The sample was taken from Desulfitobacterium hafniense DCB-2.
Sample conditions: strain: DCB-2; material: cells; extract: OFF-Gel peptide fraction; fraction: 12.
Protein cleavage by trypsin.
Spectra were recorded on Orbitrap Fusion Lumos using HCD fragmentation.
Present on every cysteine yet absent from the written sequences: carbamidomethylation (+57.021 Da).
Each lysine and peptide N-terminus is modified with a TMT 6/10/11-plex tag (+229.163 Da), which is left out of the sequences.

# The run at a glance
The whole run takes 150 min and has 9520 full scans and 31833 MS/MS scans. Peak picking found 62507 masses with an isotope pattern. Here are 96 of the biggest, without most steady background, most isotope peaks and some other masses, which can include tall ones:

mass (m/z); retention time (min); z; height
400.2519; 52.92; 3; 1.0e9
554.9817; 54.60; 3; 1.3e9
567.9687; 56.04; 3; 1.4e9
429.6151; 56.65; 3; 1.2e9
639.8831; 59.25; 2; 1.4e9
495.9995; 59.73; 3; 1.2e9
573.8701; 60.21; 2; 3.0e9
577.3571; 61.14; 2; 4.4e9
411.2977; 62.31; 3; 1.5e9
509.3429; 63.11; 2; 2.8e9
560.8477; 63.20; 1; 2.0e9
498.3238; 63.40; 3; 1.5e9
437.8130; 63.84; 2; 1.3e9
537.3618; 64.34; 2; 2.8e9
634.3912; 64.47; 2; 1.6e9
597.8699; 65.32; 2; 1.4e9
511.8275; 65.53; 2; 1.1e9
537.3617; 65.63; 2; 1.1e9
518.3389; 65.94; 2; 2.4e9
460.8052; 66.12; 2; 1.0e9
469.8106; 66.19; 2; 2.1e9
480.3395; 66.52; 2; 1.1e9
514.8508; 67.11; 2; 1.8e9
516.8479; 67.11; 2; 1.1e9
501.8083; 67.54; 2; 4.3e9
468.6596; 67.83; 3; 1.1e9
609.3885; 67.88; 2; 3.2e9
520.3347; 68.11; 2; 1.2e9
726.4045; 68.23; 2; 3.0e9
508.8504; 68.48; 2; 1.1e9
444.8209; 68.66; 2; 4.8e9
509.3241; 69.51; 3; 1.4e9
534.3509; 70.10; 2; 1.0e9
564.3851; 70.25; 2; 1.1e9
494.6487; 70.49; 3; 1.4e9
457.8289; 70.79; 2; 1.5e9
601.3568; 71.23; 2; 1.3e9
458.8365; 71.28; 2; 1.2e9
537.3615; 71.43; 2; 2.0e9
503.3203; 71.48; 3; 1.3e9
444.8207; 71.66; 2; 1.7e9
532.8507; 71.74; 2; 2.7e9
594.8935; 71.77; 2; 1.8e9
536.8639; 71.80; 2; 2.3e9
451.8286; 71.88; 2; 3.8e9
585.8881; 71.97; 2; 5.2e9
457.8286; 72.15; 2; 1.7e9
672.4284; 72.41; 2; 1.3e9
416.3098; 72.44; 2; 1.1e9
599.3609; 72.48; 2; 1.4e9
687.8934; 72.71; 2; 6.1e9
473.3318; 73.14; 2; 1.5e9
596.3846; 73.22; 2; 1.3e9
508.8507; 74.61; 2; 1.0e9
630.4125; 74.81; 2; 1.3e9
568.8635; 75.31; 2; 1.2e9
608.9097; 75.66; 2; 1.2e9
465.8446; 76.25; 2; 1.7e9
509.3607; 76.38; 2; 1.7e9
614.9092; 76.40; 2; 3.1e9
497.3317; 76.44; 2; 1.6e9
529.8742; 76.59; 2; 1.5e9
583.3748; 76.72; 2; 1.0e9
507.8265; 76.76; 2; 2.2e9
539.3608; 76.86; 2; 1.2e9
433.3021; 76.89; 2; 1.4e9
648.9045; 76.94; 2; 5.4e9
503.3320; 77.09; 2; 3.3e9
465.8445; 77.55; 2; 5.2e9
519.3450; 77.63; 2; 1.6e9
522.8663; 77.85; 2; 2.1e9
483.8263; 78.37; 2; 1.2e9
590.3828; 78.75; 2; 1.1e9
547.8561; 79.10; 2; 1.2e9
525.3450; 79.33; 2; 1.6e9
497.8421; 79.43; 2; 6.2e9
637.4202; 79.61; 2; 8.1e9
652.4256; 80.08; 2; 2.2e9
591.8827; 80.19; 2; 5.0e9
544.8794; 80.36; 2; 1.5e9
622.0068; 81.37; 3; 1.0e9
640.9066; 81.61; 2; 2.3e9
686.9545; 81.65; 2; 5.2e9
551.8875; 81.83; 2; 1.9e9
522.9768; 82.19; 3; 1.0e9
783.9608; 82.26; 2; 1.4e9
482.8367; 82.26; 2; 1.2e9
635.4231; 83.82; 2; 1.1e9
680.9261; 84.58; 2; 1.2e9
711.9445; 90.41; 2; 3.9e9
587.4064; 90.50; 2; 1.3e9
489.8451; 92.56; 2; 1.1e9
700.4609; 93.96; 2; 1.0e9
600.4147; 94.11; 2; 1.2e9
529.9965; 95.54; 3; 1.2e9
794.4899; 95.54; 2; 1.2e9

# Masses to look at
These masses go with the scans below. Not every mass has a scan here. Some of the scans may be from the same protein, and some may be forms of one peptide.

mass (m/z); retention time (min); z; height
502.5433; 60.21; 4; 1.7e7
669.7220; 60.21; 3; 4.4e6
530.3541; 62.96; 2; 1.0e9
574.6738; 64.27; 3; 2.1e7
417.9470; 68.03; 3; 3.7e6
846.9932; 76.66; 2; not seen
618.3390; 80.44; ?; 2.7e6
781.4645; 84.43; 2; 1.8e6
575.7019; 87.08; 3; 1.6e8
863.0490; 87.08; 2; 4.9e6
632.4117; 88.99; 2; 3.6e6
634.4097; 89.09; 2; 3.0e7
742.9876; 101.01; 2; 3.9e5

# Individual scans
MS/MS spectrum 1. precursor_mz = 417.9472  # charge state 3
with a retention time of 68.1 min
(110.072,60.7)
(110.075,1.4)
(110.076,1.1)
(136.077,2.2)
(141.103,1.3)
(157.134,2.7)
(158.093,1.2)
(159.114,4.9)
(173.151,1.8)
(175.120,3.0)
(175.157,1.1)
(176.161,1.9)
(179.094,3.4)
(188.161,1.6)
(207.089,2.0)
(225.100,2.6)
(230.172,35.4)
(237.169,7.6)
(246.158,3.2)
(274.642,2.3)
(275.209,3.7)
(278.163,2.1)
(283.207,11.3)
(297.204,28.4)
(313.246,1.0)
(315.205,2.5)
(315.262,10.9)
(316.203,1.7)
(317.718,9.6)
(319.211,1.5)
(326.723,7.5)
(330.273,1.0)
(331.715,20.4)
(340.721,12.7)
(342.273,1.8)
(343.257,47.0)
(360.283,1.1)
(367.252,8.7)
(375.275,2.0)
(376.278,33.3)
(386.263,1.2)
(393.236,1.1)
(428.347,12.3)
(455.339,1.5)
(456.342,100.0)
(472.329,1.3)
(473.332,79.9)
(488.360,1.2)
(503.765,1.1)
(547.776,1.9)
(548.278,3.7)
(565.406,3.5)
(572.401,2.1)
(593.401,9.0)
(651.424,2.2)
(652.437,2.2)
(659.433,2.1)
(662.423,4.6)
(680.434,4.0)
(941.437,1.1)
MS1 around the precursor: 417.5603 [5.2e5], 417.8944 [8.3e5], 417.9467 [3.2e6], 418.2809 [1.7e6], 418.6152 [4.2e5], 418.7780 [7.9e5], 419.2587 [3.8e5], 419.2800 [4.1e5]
Hits:
1. LIHSVPK (confidence 0.99)
Assignments: 376.28 (y1), 473.33 (y2), 237.17 (y2 2+), 572.40 (y3), 659.43 (y4), 343.26 (b1), 456.34 (b2), 593.40 (b3), 297.20 (b3 2+), 680.43 (b4), 340.72 (b4 2+), 662.42 (b4-H2O), 331.72 (b4-H2O 2+), 315.26 (a1), 428.35 (a2), 565.41 (a3), 652.44 (a4), 207.09 (int HS-H2O), 225.10 (int HS), 110.07 (immonium H), 230.17 (tag ion)

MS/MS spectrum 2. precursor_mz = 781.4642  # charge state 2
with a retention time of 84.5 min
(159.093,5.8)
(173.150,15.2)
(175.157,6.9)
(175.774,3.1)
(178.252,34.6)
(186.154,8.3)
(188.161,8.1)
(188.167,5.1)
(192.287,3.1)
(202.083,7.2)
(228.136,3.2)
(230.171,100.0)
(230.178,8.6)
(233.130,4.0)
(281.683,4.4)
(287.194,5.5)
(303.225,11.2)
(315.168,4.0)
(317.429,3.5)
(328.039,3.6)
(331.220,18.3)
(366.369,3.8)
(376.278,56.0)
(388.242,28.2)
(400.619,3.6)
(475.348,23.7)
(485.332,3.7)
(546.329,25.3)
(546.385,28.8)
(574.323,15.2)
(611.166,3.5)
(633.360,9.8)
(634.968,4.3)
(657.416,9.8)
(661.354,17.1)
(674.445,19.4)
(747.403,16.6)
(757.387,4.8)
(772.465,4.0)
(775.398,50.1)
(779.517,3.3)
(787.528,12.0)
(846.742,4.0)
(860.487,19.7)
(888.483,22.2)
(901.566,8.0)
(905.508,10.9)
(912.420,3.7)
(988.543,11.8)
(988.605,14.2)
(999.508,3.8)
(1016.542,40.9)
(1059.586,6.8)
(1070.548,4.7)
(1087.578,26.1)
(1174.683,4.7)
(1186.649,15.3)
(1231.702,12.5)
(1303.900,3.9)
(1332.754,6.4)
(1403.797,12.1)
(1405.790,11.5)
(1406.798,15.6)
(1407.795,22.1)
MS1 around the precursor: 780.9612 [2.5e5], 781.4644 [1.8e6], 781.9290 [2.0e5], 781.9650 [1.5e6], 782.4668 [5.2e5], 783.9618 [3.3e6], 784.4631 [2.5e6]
Hits:
1. TGWSNLQAVK (confidence 0.99)
Assignments: 376.28 (y1), 475.35 (y2), 546.39 (y3), 674.45 (y4), 787.53 (y5), 901.57 (y6), 988.61 (y7), 1174.68 (y8), 1231.70 (y9), 331.22 (b1), 388.24 (b2), 574.32 (b3), 661.35 (b4), 775.40 (b5), 888.48 (b6), 1016.54 (b7), 1087.58 (b8), 1186.65 (b9), 657.42 (y4-NH3), 757.39 (b5-H2O), 999.51 (b7-NH3), 1070.55 (b8-NH3), 303.23 (a1), 546.33 (a3), 633.36 (a4), 747.40 (a5), 860.49 (a6), 988.54 (a7), 1059.59 (a8), 772.47 (p-H2O 2+), 202.08 (int SN), 228.14 (int NL), 315.17 (int SNL), 159.09 (immonium W), 230.17 (tag ion)

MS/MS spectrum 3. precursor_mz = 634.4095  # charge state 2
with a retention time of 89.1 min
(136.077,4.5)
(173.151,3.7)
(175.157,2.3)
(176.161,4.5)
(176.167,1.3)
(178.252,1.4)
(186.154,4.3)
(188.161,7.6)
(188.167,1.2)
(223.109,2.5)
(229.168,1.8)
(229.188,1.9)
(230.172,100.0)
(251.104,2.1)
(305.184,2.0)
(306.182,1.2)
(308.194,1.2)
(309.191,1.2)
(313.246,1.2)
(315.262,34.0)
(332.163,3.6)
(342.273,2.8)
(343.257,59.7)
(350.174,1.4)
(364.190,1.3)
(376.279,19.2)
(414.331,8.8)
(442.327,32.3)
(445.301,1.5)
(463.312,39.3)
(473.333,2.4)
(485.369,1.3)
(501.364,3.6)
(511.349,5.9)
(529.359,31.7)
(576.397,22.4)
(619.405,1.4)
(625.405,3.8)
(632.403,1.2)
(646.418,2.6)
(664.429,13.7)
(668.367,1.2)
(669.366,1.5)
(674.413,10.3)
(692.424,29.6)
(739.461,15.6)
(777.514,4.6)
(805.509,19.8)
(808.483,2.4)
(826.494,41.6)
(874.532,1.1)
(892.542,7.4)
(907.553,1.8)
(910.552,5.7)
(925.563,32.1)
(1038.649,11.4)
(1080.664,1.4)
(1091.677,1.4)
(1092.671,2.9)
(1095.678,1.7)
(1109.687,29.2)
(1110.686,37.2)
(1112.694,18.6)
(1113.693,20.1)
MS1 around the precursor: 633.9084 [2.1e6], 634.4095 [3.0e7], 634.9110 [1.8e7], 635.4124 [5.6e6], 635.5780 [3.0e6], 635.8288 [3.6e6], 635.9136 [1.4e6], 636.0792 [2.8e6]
Hits:
1. LVSYISK (confidence 0.99)
Assignments: 376.28 (y1), 463.31 (y2), 576.40 (y3), 739.46 (y4), 826.49 (y5), 925.56 (y6), 343.26 (b1), 442.33 (b2), 529.36 (b3), 692.42 (b4), 805.51 (b5), 892.54 (b6), 445.30 (y2-H2O), 808.48 (y5-H2O), 907.55 (y6-H2O), 511.35 (b3-H2O), 674.41 (b4-H2O), 874.53 (b6-H2O), 315.26 (a1), 414.33 (a2), 501.36 (a3), 664.43 (a4), 777.51 (a5), 625.41 (p-H2O 2+), 223.11 (int SY-CO), 251.10 (int SY), 332.16 (int VSY-H2O), 350.17 (int VSY), 364.19 (int SYI), 136.08 (immonium Y), 230.17 (tag ion)

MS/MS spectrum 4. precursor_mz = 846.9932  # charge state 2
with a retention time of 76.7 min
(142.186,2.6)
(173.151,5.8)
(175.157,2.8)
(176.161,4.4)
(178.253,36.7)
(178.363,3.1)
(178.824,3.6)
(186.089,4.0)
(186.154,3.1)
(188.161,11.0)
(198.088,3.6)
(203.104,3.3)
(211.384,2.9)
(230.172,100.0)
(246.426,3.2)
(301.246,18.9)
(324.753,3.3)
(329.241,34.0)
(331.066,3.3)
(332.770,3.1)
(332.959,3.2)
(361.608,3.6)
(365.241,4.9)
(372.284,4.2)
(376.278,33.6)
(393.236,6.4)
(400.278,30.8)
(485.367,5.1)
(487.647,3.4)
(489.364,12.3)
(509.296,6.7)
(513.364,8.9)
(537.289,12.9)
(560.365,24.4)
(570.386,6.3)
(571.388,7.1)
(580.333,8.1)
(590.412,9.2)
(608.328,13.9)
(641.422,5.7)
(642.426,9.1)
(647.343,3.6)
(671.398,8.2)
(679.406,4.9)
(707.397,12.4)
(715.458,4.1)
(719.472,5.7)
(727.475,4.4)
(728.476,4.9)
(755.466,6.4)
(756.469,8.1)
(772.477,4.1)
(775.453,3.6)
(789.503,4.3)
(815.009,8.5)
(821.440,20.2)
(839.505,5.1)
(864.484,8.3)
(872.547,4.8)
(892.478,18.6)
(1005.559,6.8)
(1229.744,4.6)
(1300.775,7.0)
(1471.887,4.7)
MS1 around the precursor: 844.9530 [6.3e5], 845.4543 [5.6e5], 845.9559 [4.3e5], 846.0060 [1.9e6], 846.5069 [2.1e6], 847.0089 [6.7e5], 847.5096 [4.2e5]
Hits:
1. YGSAVNALQPSK (confidence 0.99)
Assignments: 376.28 (y1), 560.37 (y3), 872.55 (y6), 393.24 (b1), 537.29 (b3), 608.33 (b4), 707.40 (b5), 821.44 (b6), 892.48 (b7), 1005.56 (b8), 671.40 (y4-NH3), 365.24 (a1), 509.30 (a3), 580.33 (a4), 679.41 (a5), 864.48 (a7), 230.17 (tag ion)

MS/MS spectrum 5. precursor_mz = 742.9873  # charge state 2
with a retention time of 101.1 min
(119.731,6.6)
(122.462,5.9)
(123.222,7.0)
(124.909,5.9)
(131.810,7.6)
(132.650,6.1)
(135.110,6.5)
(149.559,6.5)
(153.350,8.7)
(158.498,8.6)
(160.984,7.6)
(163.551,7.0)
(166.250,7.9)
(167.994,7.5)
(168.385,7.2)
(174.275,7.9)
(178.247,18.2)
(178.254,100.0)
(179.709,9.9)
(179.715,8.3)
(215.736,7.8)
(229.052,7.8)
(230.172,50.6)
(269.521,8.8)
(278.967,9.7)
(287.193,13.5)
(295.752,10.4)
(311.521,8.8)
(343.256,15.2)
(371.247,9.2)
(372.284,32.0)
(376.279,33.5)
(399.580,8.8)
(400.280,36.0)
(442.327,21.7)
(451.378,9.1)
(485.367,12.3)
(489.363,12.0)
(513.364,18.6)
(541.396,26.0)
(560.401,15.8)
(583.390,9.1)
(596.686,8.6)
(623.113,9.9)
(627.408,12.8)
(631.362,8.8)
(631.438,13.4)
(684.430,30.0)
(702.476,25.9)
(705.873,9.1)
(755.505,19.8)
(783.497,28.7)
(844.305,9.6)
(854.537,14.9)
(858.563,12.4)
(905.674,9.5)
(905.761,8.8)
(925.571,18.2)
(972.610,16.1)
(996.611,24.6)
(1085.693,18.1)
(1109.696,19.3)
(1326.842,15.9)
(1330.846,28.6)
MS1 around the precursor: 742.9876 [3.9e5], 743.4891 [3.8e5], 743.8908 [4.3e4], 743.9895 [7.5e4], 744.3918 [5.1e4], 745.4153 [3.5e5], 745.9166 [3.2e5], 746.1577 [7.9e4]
Hits:
1. GIINGVAAALK (confidence 0.99)
Assignments: 376.28 (y1), 489.36 (y2), 560.40 (y3), 631.44 (y4), 702.48 (y5), 858.56 (y7), 972.61 (y8), 1085.69 (y9), 287.19 (b1), 400.28 (b2), 513.36 (b3), 627.41 (b4), 684.43 (b5), 783.50 (b6), 854.54 (b7), 925.57 (b8), 996.61 (b9), 1109.70 (b10), 372.28 (a2), 485.37 (a3), 755.51 (a6), 230.17 (tag ion)

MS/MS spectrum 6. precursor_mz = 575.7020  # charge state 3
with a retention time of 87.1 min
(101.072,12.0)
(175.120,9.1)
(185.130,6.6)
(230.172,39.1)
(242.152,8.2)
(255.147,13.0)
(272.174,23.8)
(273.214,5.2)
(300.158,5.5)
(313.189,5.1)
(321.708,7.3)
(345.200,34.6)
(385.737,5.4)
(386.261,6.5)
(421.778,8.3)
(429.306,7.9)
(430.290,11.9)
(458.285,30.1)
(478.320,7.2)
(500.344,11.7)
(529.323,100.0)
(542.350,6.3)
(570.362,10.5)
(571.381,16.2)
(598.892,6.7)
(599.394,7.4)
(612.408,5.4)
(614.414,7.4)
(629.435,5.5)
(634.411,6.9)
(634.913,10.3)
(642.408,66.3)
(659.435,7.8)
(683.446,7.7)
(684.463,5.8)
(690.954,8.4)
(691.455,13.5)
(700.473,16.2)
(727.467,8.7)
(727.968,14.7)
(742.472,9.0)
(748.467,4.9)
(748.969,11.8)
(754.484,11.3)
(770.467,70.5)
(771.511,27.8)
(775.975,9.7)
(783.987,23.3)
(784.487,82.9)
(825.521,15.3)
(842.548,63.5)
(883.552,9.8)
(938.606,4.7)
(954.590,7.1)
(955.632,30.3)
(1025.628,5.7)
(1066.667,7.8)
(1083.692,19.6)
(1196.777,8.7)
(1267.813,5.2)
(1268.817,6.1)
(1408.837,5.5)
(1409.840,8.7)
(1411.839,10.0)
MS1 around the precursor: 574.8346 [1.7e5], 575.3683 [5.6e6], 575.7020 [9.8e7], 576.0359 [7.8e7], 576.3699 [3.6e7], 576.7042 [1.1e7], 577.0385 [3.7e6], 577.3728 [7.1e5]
Hits:
1. DIALQIAAAKPR (confidence 0.99)
Assignments: 175.12 (y1), 272.17 (y2), 629.44 (y3), 700.47 (y4), 771.51 (y5), 386.26 (y5 2+), 842.55 (y6), 421.78 (y6 2+), 955.63 (y7), 478.32 (y7 2+), 1083.69 (y8), 542.35 (y8 2+), 1196.78 (y9), 598.89 (y9 2+), 1267.81 (y10), 634.41 (y10 2+), 690.95 (y11 2+), 345.20 (b1), 458.29 (b2), 529.32 (b3), 642.41 (b4), 770.47 (b5), 883.55 (b6), 954.59 (b7), 1025.63 (b8), 727.47 (b10 2+), 255.15 (y2-NH3), 612.41 (y3-NH3), 683.45 (y4-NH3), 754.48 (y5-NH3), 825.52 (y6-NH3), 938.61 (y7-NH3), 1066.67 (y8-NH3), 430.29 (a2), 614.41 (a4), 742.47 (a5), 185.13 (int IA), 242.15 (int LQ), 313.19 (int ALQ), 429.31 (int AK), 500.34 (int AAK), 571.38 (int AAAK), 101.07 (immonium Q), 230.17 (tag ion), 599.39 (y9 2+ iso1), 634.91 (y10 2+ iso1), 691.46 (y11 2+ iso1), 727.97 (b10 2+ iso1), 1268.82 (y10 iso1)

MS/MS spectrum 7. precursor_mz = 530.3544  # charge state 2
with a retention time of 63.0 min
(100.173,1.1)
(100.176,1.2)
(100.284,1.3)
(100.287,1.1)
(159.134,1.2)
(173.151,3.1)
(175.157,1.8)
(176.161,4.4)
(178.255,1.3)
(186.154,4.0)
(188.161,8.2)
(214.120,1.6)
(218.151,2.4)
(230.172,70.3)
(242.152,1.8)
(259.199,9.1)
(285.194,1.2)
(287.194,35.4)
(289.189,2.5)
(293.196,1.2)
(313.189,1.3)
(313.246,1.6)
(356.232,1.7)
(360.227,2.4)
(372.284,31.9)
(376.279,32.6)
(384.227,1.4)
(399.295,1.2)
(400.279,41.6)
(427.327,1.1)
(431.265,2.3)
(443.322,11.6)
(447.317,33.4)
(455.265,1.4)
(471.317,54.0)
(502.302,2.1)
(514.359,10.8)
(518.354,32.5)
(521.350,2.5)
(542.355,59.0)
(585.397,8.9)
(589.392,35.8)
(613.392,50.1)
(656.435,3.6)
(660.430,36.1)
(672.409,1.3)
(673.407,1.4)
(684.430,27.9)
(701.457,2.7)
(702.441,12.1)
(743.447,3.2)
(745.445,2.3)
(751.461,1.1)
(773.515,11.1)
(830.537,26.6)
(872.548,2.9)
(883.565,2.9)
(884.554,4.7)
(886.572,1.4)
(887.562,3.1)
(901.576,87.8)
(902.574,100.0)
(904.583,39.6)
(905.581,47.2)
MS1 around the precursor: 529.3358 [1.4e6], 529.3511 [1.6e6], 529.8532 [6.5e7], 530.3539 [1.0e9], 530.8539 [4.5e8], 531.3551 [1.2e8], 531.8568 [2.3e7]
Hits:
1. GLAAAAK (confidence 0.99)
Assignments: 376.28 (y1), 447.32 (y2), 518.35 (y3), 589.39 (y4), 660.43 (y5), 773.52 (y6), 287.19 (b1), 400.28 (b2), 471.32 (b3), 542.36 (b4), 613.39 (b5), 684.43 (b6), 259.20 (a1), 372.28 (a2), 443.32 (a3), 514.36 (a4), 585.40 (a5), 656.44 (a6), 521.35 (p-H2O 2+), 214.12 (int AAA), 230.17 (tag ion)

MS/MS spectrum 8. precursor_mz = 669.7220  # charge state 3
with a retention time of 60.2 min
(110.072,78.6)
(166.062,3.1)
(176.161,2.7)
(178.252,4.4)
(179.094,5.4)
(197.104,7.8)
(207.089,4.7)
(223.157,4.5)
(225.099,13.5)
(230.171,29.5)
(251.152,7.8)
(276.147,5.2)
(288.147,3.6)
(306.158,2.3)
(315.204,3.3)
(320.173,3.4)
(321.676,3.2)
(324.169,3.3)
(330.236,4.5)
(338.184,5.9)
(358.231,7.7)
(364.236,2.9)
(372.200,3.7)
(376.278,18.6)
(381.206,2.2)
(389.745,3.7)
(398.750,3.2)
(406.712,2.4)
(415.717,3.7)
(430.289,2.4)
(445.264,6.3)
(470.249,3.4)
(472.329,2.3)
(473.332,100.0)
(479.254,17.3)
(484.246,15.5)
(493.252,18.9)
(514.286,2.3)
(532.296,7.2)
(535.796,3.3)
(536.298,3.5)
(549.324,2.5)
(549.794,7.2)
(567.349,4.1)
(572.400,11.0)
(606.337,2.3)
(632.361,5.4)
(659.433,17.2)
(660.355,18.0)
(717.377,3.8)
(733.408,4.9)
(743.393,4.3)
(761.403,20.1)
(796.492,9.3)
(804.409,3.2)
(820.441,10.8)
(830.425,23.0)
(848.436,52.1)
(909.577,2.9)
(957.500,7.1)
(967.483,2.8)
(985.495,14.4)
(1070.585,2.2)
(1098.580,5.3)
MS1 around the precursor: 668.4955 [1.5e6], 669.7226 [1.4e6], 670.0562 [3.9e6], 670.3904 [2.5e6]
Against scan 1, the neutral mass is about 755.32 Da heavier. Shared peaks include scan 1's y1, y2, y3 and y4. Moved by the same mass: that scan's b1 to 1098.58 (b8 here).
Hits:
1. QSSQTSHLIHSVPK (confidence 0.99)
Assignments: 376.28 (y1), 473.33 (y2), 572.40 (y3), 659.43 (y4), 796.49 (y5), 398.75 (y5 2+), 909.58 (y6), 358.23 (b1), 445.26 (b2), 532.30 (b3), 660.36 (b4), 761.40 (b5), 848.44 (b6), 985.50 (b7), 493.25 (b7 2+), 1098.58 (b8), 549.79 (b8 2+), 606.34 (b9 2+), 389.75 (y5-H2O 2+), 514.29 (b3-H2O), 743.39 (b5-H2O), 830.43 (b6-H2O), 967.48 (b7-H2O), 484.25 (b7-H2O 2+), 330.24 (a1), 632.36 (a4), 733.41 (a5), 820.44 (a6), 957.50 (a7), 1070.59 (a8), 197.10 (int SH-CO), 207.09 (int SH-H2O), 223.16 (int HL-CO), 225.10 (int SH), 251.15 (int HL), 306.16 (int HSV-H2O), 320.17 (int SHL-H2O), 324.17 (int HSV), 338.18 (int SHL), 364.24 (int HLI), 110.07 (immonium H), 230.17 (tag ion)

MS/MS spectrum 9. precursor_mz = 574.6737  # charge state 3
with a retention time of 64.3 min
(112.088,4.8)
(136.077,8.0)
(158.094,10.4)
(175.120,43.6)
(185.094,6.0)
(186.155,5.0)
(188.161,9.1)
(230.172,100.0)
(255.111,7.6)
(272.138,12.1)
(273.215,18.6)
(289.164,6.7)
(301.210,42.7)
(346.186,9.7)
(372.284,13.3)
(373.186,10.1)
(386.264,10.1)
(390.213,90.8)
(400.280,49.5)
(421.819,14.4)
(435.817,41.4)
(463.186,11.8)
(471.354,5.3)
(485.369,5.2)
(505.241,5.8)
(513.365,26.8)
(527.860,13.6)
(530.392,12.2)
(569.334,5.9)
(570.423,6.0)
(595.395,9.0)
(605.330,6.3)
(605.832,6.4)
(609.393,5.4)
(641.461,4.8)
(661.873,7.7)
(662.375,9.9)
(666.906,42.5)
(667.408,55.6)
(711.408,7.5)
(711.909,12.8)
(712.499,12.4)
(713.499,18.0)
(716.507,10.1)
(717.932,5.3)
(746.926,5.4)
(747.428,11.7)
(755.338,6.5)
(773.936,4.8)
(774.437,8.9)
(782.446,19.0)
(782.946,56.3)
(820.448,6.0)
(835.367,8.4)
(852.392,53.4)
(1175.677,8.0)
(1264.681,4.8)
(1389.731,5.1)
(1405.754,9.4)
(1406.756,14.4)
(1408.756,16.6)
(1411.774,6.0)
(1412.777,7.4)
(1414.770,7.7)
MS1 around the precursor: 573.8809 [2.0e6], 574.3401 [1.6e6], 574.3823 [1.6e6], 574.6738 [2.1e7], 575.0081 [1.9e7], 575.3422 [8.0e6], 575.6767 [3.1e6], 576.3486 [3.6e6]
Hits:
1. AVIKPSYDTNR (confidence 0.99)
Assignments: 175.12 (y1), 289.16 (y2), 390.21 (y3), 505.24 (y4), 755.34 (y6), 852.39 (y7), 605.33 (y8 2+), 661.87 (y9 2+), 711.41 (y10 2+), 301.21 (b1), 400.28 (b2), 513.37 (b3), 435.82 (b4 2+), 527.86 (b6 2+), 609.39 (b7 2+), 666.91 (b8 2+), 158.09 (y1-NH3), 272.14 (y2-NH3), 373.19 (y3-NH3), 835.37 (y7-NH3), 273.22 (a1), 372.28 (a2), 485.37 (a3), 185.09 (int PS), 463.19 (int PSYD), 471.35 (int IK), 570.42 (int VIK), 112.09 (immonium R-NH3), 136.08 (immonium Y), 230.17 (tag ion), 605.83 (y8 2+ iso1), 662.38 (y9 2+ iso1), 667.41 (b8 2+ iso1), 711.91 (y10 2+ iso1)

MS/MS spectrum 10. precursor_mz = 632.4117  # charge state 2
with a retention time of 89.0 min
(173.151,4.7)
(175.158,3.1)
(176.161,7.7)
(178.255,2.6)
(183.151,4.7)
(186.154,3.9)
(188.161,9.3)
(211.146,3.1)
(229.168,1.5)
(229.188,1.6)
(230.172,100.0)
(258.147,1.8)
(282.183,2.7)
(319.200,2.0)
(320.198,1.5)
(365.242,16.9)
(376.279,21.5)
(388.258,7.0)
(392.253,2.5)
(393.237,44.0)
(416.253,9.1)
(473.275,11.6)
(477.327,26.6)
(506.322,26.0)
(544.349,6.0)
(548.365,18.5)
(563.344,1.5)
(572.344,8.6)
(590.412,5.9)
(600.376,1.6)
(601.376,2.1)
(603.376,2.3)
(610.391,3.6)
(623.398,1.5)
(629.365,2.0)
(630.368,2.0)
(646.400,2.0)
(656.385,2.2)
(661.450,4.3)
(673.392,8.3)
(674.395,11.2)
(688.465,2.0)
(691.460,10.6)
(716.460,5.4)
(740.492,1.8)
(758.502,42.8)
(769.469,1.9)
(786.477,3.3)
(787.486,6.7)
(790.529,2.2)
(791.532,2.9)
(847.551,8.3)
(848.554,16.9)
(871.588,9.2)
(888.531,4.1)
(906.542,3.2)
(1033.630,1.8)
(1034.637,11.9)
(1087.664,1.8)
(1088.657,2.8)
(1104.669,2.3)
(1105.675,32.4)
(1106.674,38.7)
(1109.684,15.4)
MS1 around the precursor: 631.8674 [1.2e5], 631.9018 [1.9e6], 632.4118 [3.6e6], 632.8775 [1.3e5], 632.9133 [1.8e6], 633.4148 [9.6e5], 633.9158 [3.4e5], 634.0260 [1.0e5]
Hits:
1. YLPIATK (confidence 0.99)
Assignments: 376.28 (y1), 477.33 (y2), 548.37 (y3), 661.45 (y4), 758.50 (y5), 871.59 (y6), 393.24 (b1), 506.32 (b2), 603.38 (b3), 716.46 (b4), 740.49 (y5-H2O), 365.24 (a1), 688.47 (a4), 282.18 (int PIA), 230.17 (tag ion)

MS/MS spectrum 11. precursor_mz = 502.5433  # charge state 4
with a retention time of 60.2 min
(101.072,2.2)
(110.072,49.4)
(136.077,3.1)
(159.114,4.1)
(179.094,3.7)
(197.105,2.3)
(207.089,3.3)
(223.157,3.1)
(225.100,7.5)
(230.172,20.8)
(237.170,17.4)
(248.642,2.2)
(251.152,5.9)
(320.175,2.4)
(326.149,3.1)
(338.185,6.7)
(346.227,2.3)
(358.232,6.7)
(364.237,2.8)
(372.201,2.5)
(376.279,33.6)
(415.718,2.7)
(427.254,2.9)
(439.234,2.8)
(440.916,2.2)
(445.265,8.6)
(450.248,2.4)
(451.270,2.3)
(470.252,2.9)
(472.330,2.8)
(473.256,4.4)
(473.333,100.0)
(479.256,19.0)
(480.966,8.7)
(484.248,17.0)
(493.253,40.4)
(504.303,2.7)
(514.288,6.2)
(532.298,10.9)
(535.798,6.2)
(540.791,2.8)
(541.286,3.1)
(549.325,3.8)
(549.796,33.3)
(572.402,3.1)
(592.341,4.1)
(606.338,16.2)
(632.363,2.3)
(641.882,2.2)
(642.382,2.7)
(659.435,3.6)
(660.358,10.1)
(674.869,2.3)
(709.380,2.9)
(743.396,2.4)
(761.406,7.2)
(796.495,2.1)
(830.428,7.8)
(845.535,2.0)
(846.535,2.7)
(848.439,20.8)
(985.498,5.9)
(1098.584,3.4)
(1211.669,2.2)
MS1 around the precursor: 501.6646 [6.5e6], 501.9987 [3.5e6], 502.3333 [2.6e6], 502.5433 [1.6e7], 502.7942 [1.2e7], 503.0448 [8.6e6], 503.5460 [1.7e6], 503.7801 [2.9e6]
The same neutral mass as scan 8, at another charge and at about the same time. Recurring here: scan 8's b8, b8 2+, b9 2+, y1, y2, y3, y4 and y5.
Hits:
1. QSSQTSHLIHSVPK (confidence 0.99)
Assignments: 376.28 (y1), 473.33 (y2), 237.17 (y2 2+), 572.40 (y3), 659.44 (y4), 796.50 (y5), 358.23 (b1), 445.27 (b2), 532.30 (b3), 660.36 (b4), 761.41 (b5), 848.44 (b6), 985.50 (b7), 493.25 (b7 2+), 1098.58 (b8), 549.80 (b8 2+), 1211.67 (b9), 606.34 (b9 2+), 674.87 (b10 2+), 450.25 (b10 3+), 479.26 (b11 3+), 427.25 (b2-H2O), 514.29 (b3-H2O), 743.40 (b5-H2O), 830.43 (b6-H2O), 484.25 (b7-H2O 2+), 540.79 (b8-H2O 2+), 541.29 (b8-NH3 2+), 709.38 (b11-H2O 2+), 504.30 (a3), 632.36 (a4), 197.11 (int SH-CO), 207.09 (int SH-H2O), 223.16 (int HL-CO), 225.10 (int SH), 251.15 (int HL), 320.18 (int SHL-H2O), 326.15 (int TSH), 338.19 (int SHL), 364.24 (int HLI), 439.23 (int TSHL), 451.27 (int SHLI), 101.07 (immonium Q), 110.07 (immonium H), 230.17 (tag ion)

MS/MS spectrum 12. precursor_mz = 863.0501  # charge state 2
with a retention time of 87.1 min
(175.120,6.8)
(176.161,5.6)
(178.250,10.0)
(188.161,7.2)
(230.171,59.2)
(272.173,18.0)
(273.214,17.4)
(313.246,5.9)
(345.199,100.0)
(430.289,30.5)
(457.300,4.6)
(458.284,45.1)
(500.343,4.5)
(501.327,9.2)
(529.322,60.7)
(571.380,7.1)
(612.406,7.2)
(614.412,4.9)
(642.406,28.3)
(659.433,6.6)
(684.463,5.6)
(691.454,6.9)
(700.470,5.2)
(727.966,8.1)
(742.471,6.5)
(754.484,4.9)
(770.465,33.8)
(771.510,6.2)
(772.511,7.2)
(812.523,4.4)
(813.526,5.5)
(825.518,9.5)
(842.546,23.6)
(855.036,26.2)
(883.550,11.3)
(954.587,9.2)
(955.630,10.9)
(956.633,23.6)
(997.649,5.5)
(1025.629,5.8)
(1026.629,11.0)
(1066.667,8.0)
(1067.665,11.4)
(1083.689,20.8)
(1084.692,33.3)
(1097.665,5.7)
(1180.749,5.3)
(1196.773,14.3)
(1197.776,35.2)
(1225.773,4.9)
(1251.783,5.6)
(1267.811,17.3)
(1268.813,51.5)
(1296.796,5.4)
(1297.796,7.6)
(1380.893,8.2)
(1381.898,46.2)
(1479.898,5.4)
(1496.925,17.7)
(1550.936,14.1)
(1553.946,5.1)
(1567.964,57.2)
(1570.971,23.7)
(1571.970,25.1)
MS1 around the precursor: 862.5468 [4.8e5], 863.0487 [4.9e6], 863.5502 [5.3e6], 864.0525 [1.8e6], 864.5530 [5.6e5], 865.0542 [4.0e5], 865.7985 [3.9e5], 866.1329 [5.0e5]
Same neutral mass as scan 6, at another charge and at about the same time. The peaks in common include scan 6's y2, y4, y5, y6, y7, y8, y9 and y10.
Hits:
1. DIALQIAAAKPR (confidence 0.99)
Assignments: 175.12 (y1), 272.17 (y2), 700.47 (y4), 771.51 (y5), 842.55 (y6), 955.63 (y7), 1083.69 (y8), 1196.77 (y9), 1267.81 (y10), 1380.89 (y11), 345.20 (b1), 458.28 (b2), 529.32 (b3), 642.41 (b4), 770.47 (b5), 883.55 (b6), 954.59 (b7), 1025.63 (b8), 612.41 (y3-NH3), 754.48 (y5-NH3), 825.52 (y6-NH3), 1066.67 (y8-NH3), 430.29 (a2), 501.33 (a3), 614.41 (a4), 742.47 (a5), 500.34 (int AAK), 571.38 (int AAAK), 230.17 (tag ion)

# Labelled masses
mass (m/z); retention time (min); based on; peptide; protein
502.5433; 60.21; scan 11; QSSQTSHLIHSVPK; 5-carboxymethyl-2-hydroxymuconate Delta-isomerase (B8G018)
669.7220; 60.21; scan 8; QSSQTSHLIHSVPK; 5-carboxymethyl-2-hydroxymuconate Delta-isomerase (B8G018)
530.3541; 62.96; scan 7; GLAAAAK; tsf
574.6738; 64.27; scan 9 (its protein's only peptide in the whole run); AVIKPSYDTNR; Radical SAM domain protein (B8FTU1) (rests on one peptide)
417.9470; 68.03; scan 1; LIHSVPK; 5-carboxymethyl-2-hydroxymuconate Delta-isomerase (B8G018)
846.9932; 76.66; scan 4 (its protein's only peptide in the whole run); YGSAVNALQPSK; DNA protecting protein DprA (B8FRH4) (rests on one peptide)
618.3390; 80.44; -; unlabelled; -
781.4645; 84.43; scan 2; TGWSNLQAVK; FMN-binding domain protein (B8FXY9)
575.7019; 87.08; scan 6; DIALQIAAAKPR; tsf
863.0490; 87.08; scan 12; DIALQIAAAKPR; tsf
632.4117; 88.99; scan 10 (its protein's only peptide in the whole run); YLPIATK; MotA/TolQ/ExbB proton channel (B8FTW4) (rests on one peptide)
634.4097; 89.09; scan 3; LVSYISK; 5-carboxymethyl-2-hydroxymuconate Delta-isomerase (B8G018)
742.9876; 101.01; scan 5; GIINGVAAALK; FMN-binding domain protein (B8FXY9)

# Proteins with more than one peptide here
- Scans 1, 3, 8 and 11: 3 peptides of 5-carboxymethyl-2-hydroxymuconate Delta-isomerase (Dhaf_3056, B8G018). These scans cover residues 189-209 of its 251 residues.
- Scans 2 and 5: 2 peptides of FMN-binding domain protein (Dhaf_0025, B8FXY9). These scans cover residues 116-126 and 437-446 of its 517 residues.
- Scans 6, 7 and 12: 2 peptides of Elongation factor Ts (tsf, B8FRG4). These scans cover residues 45-51 and 97-108 of its 217 residues.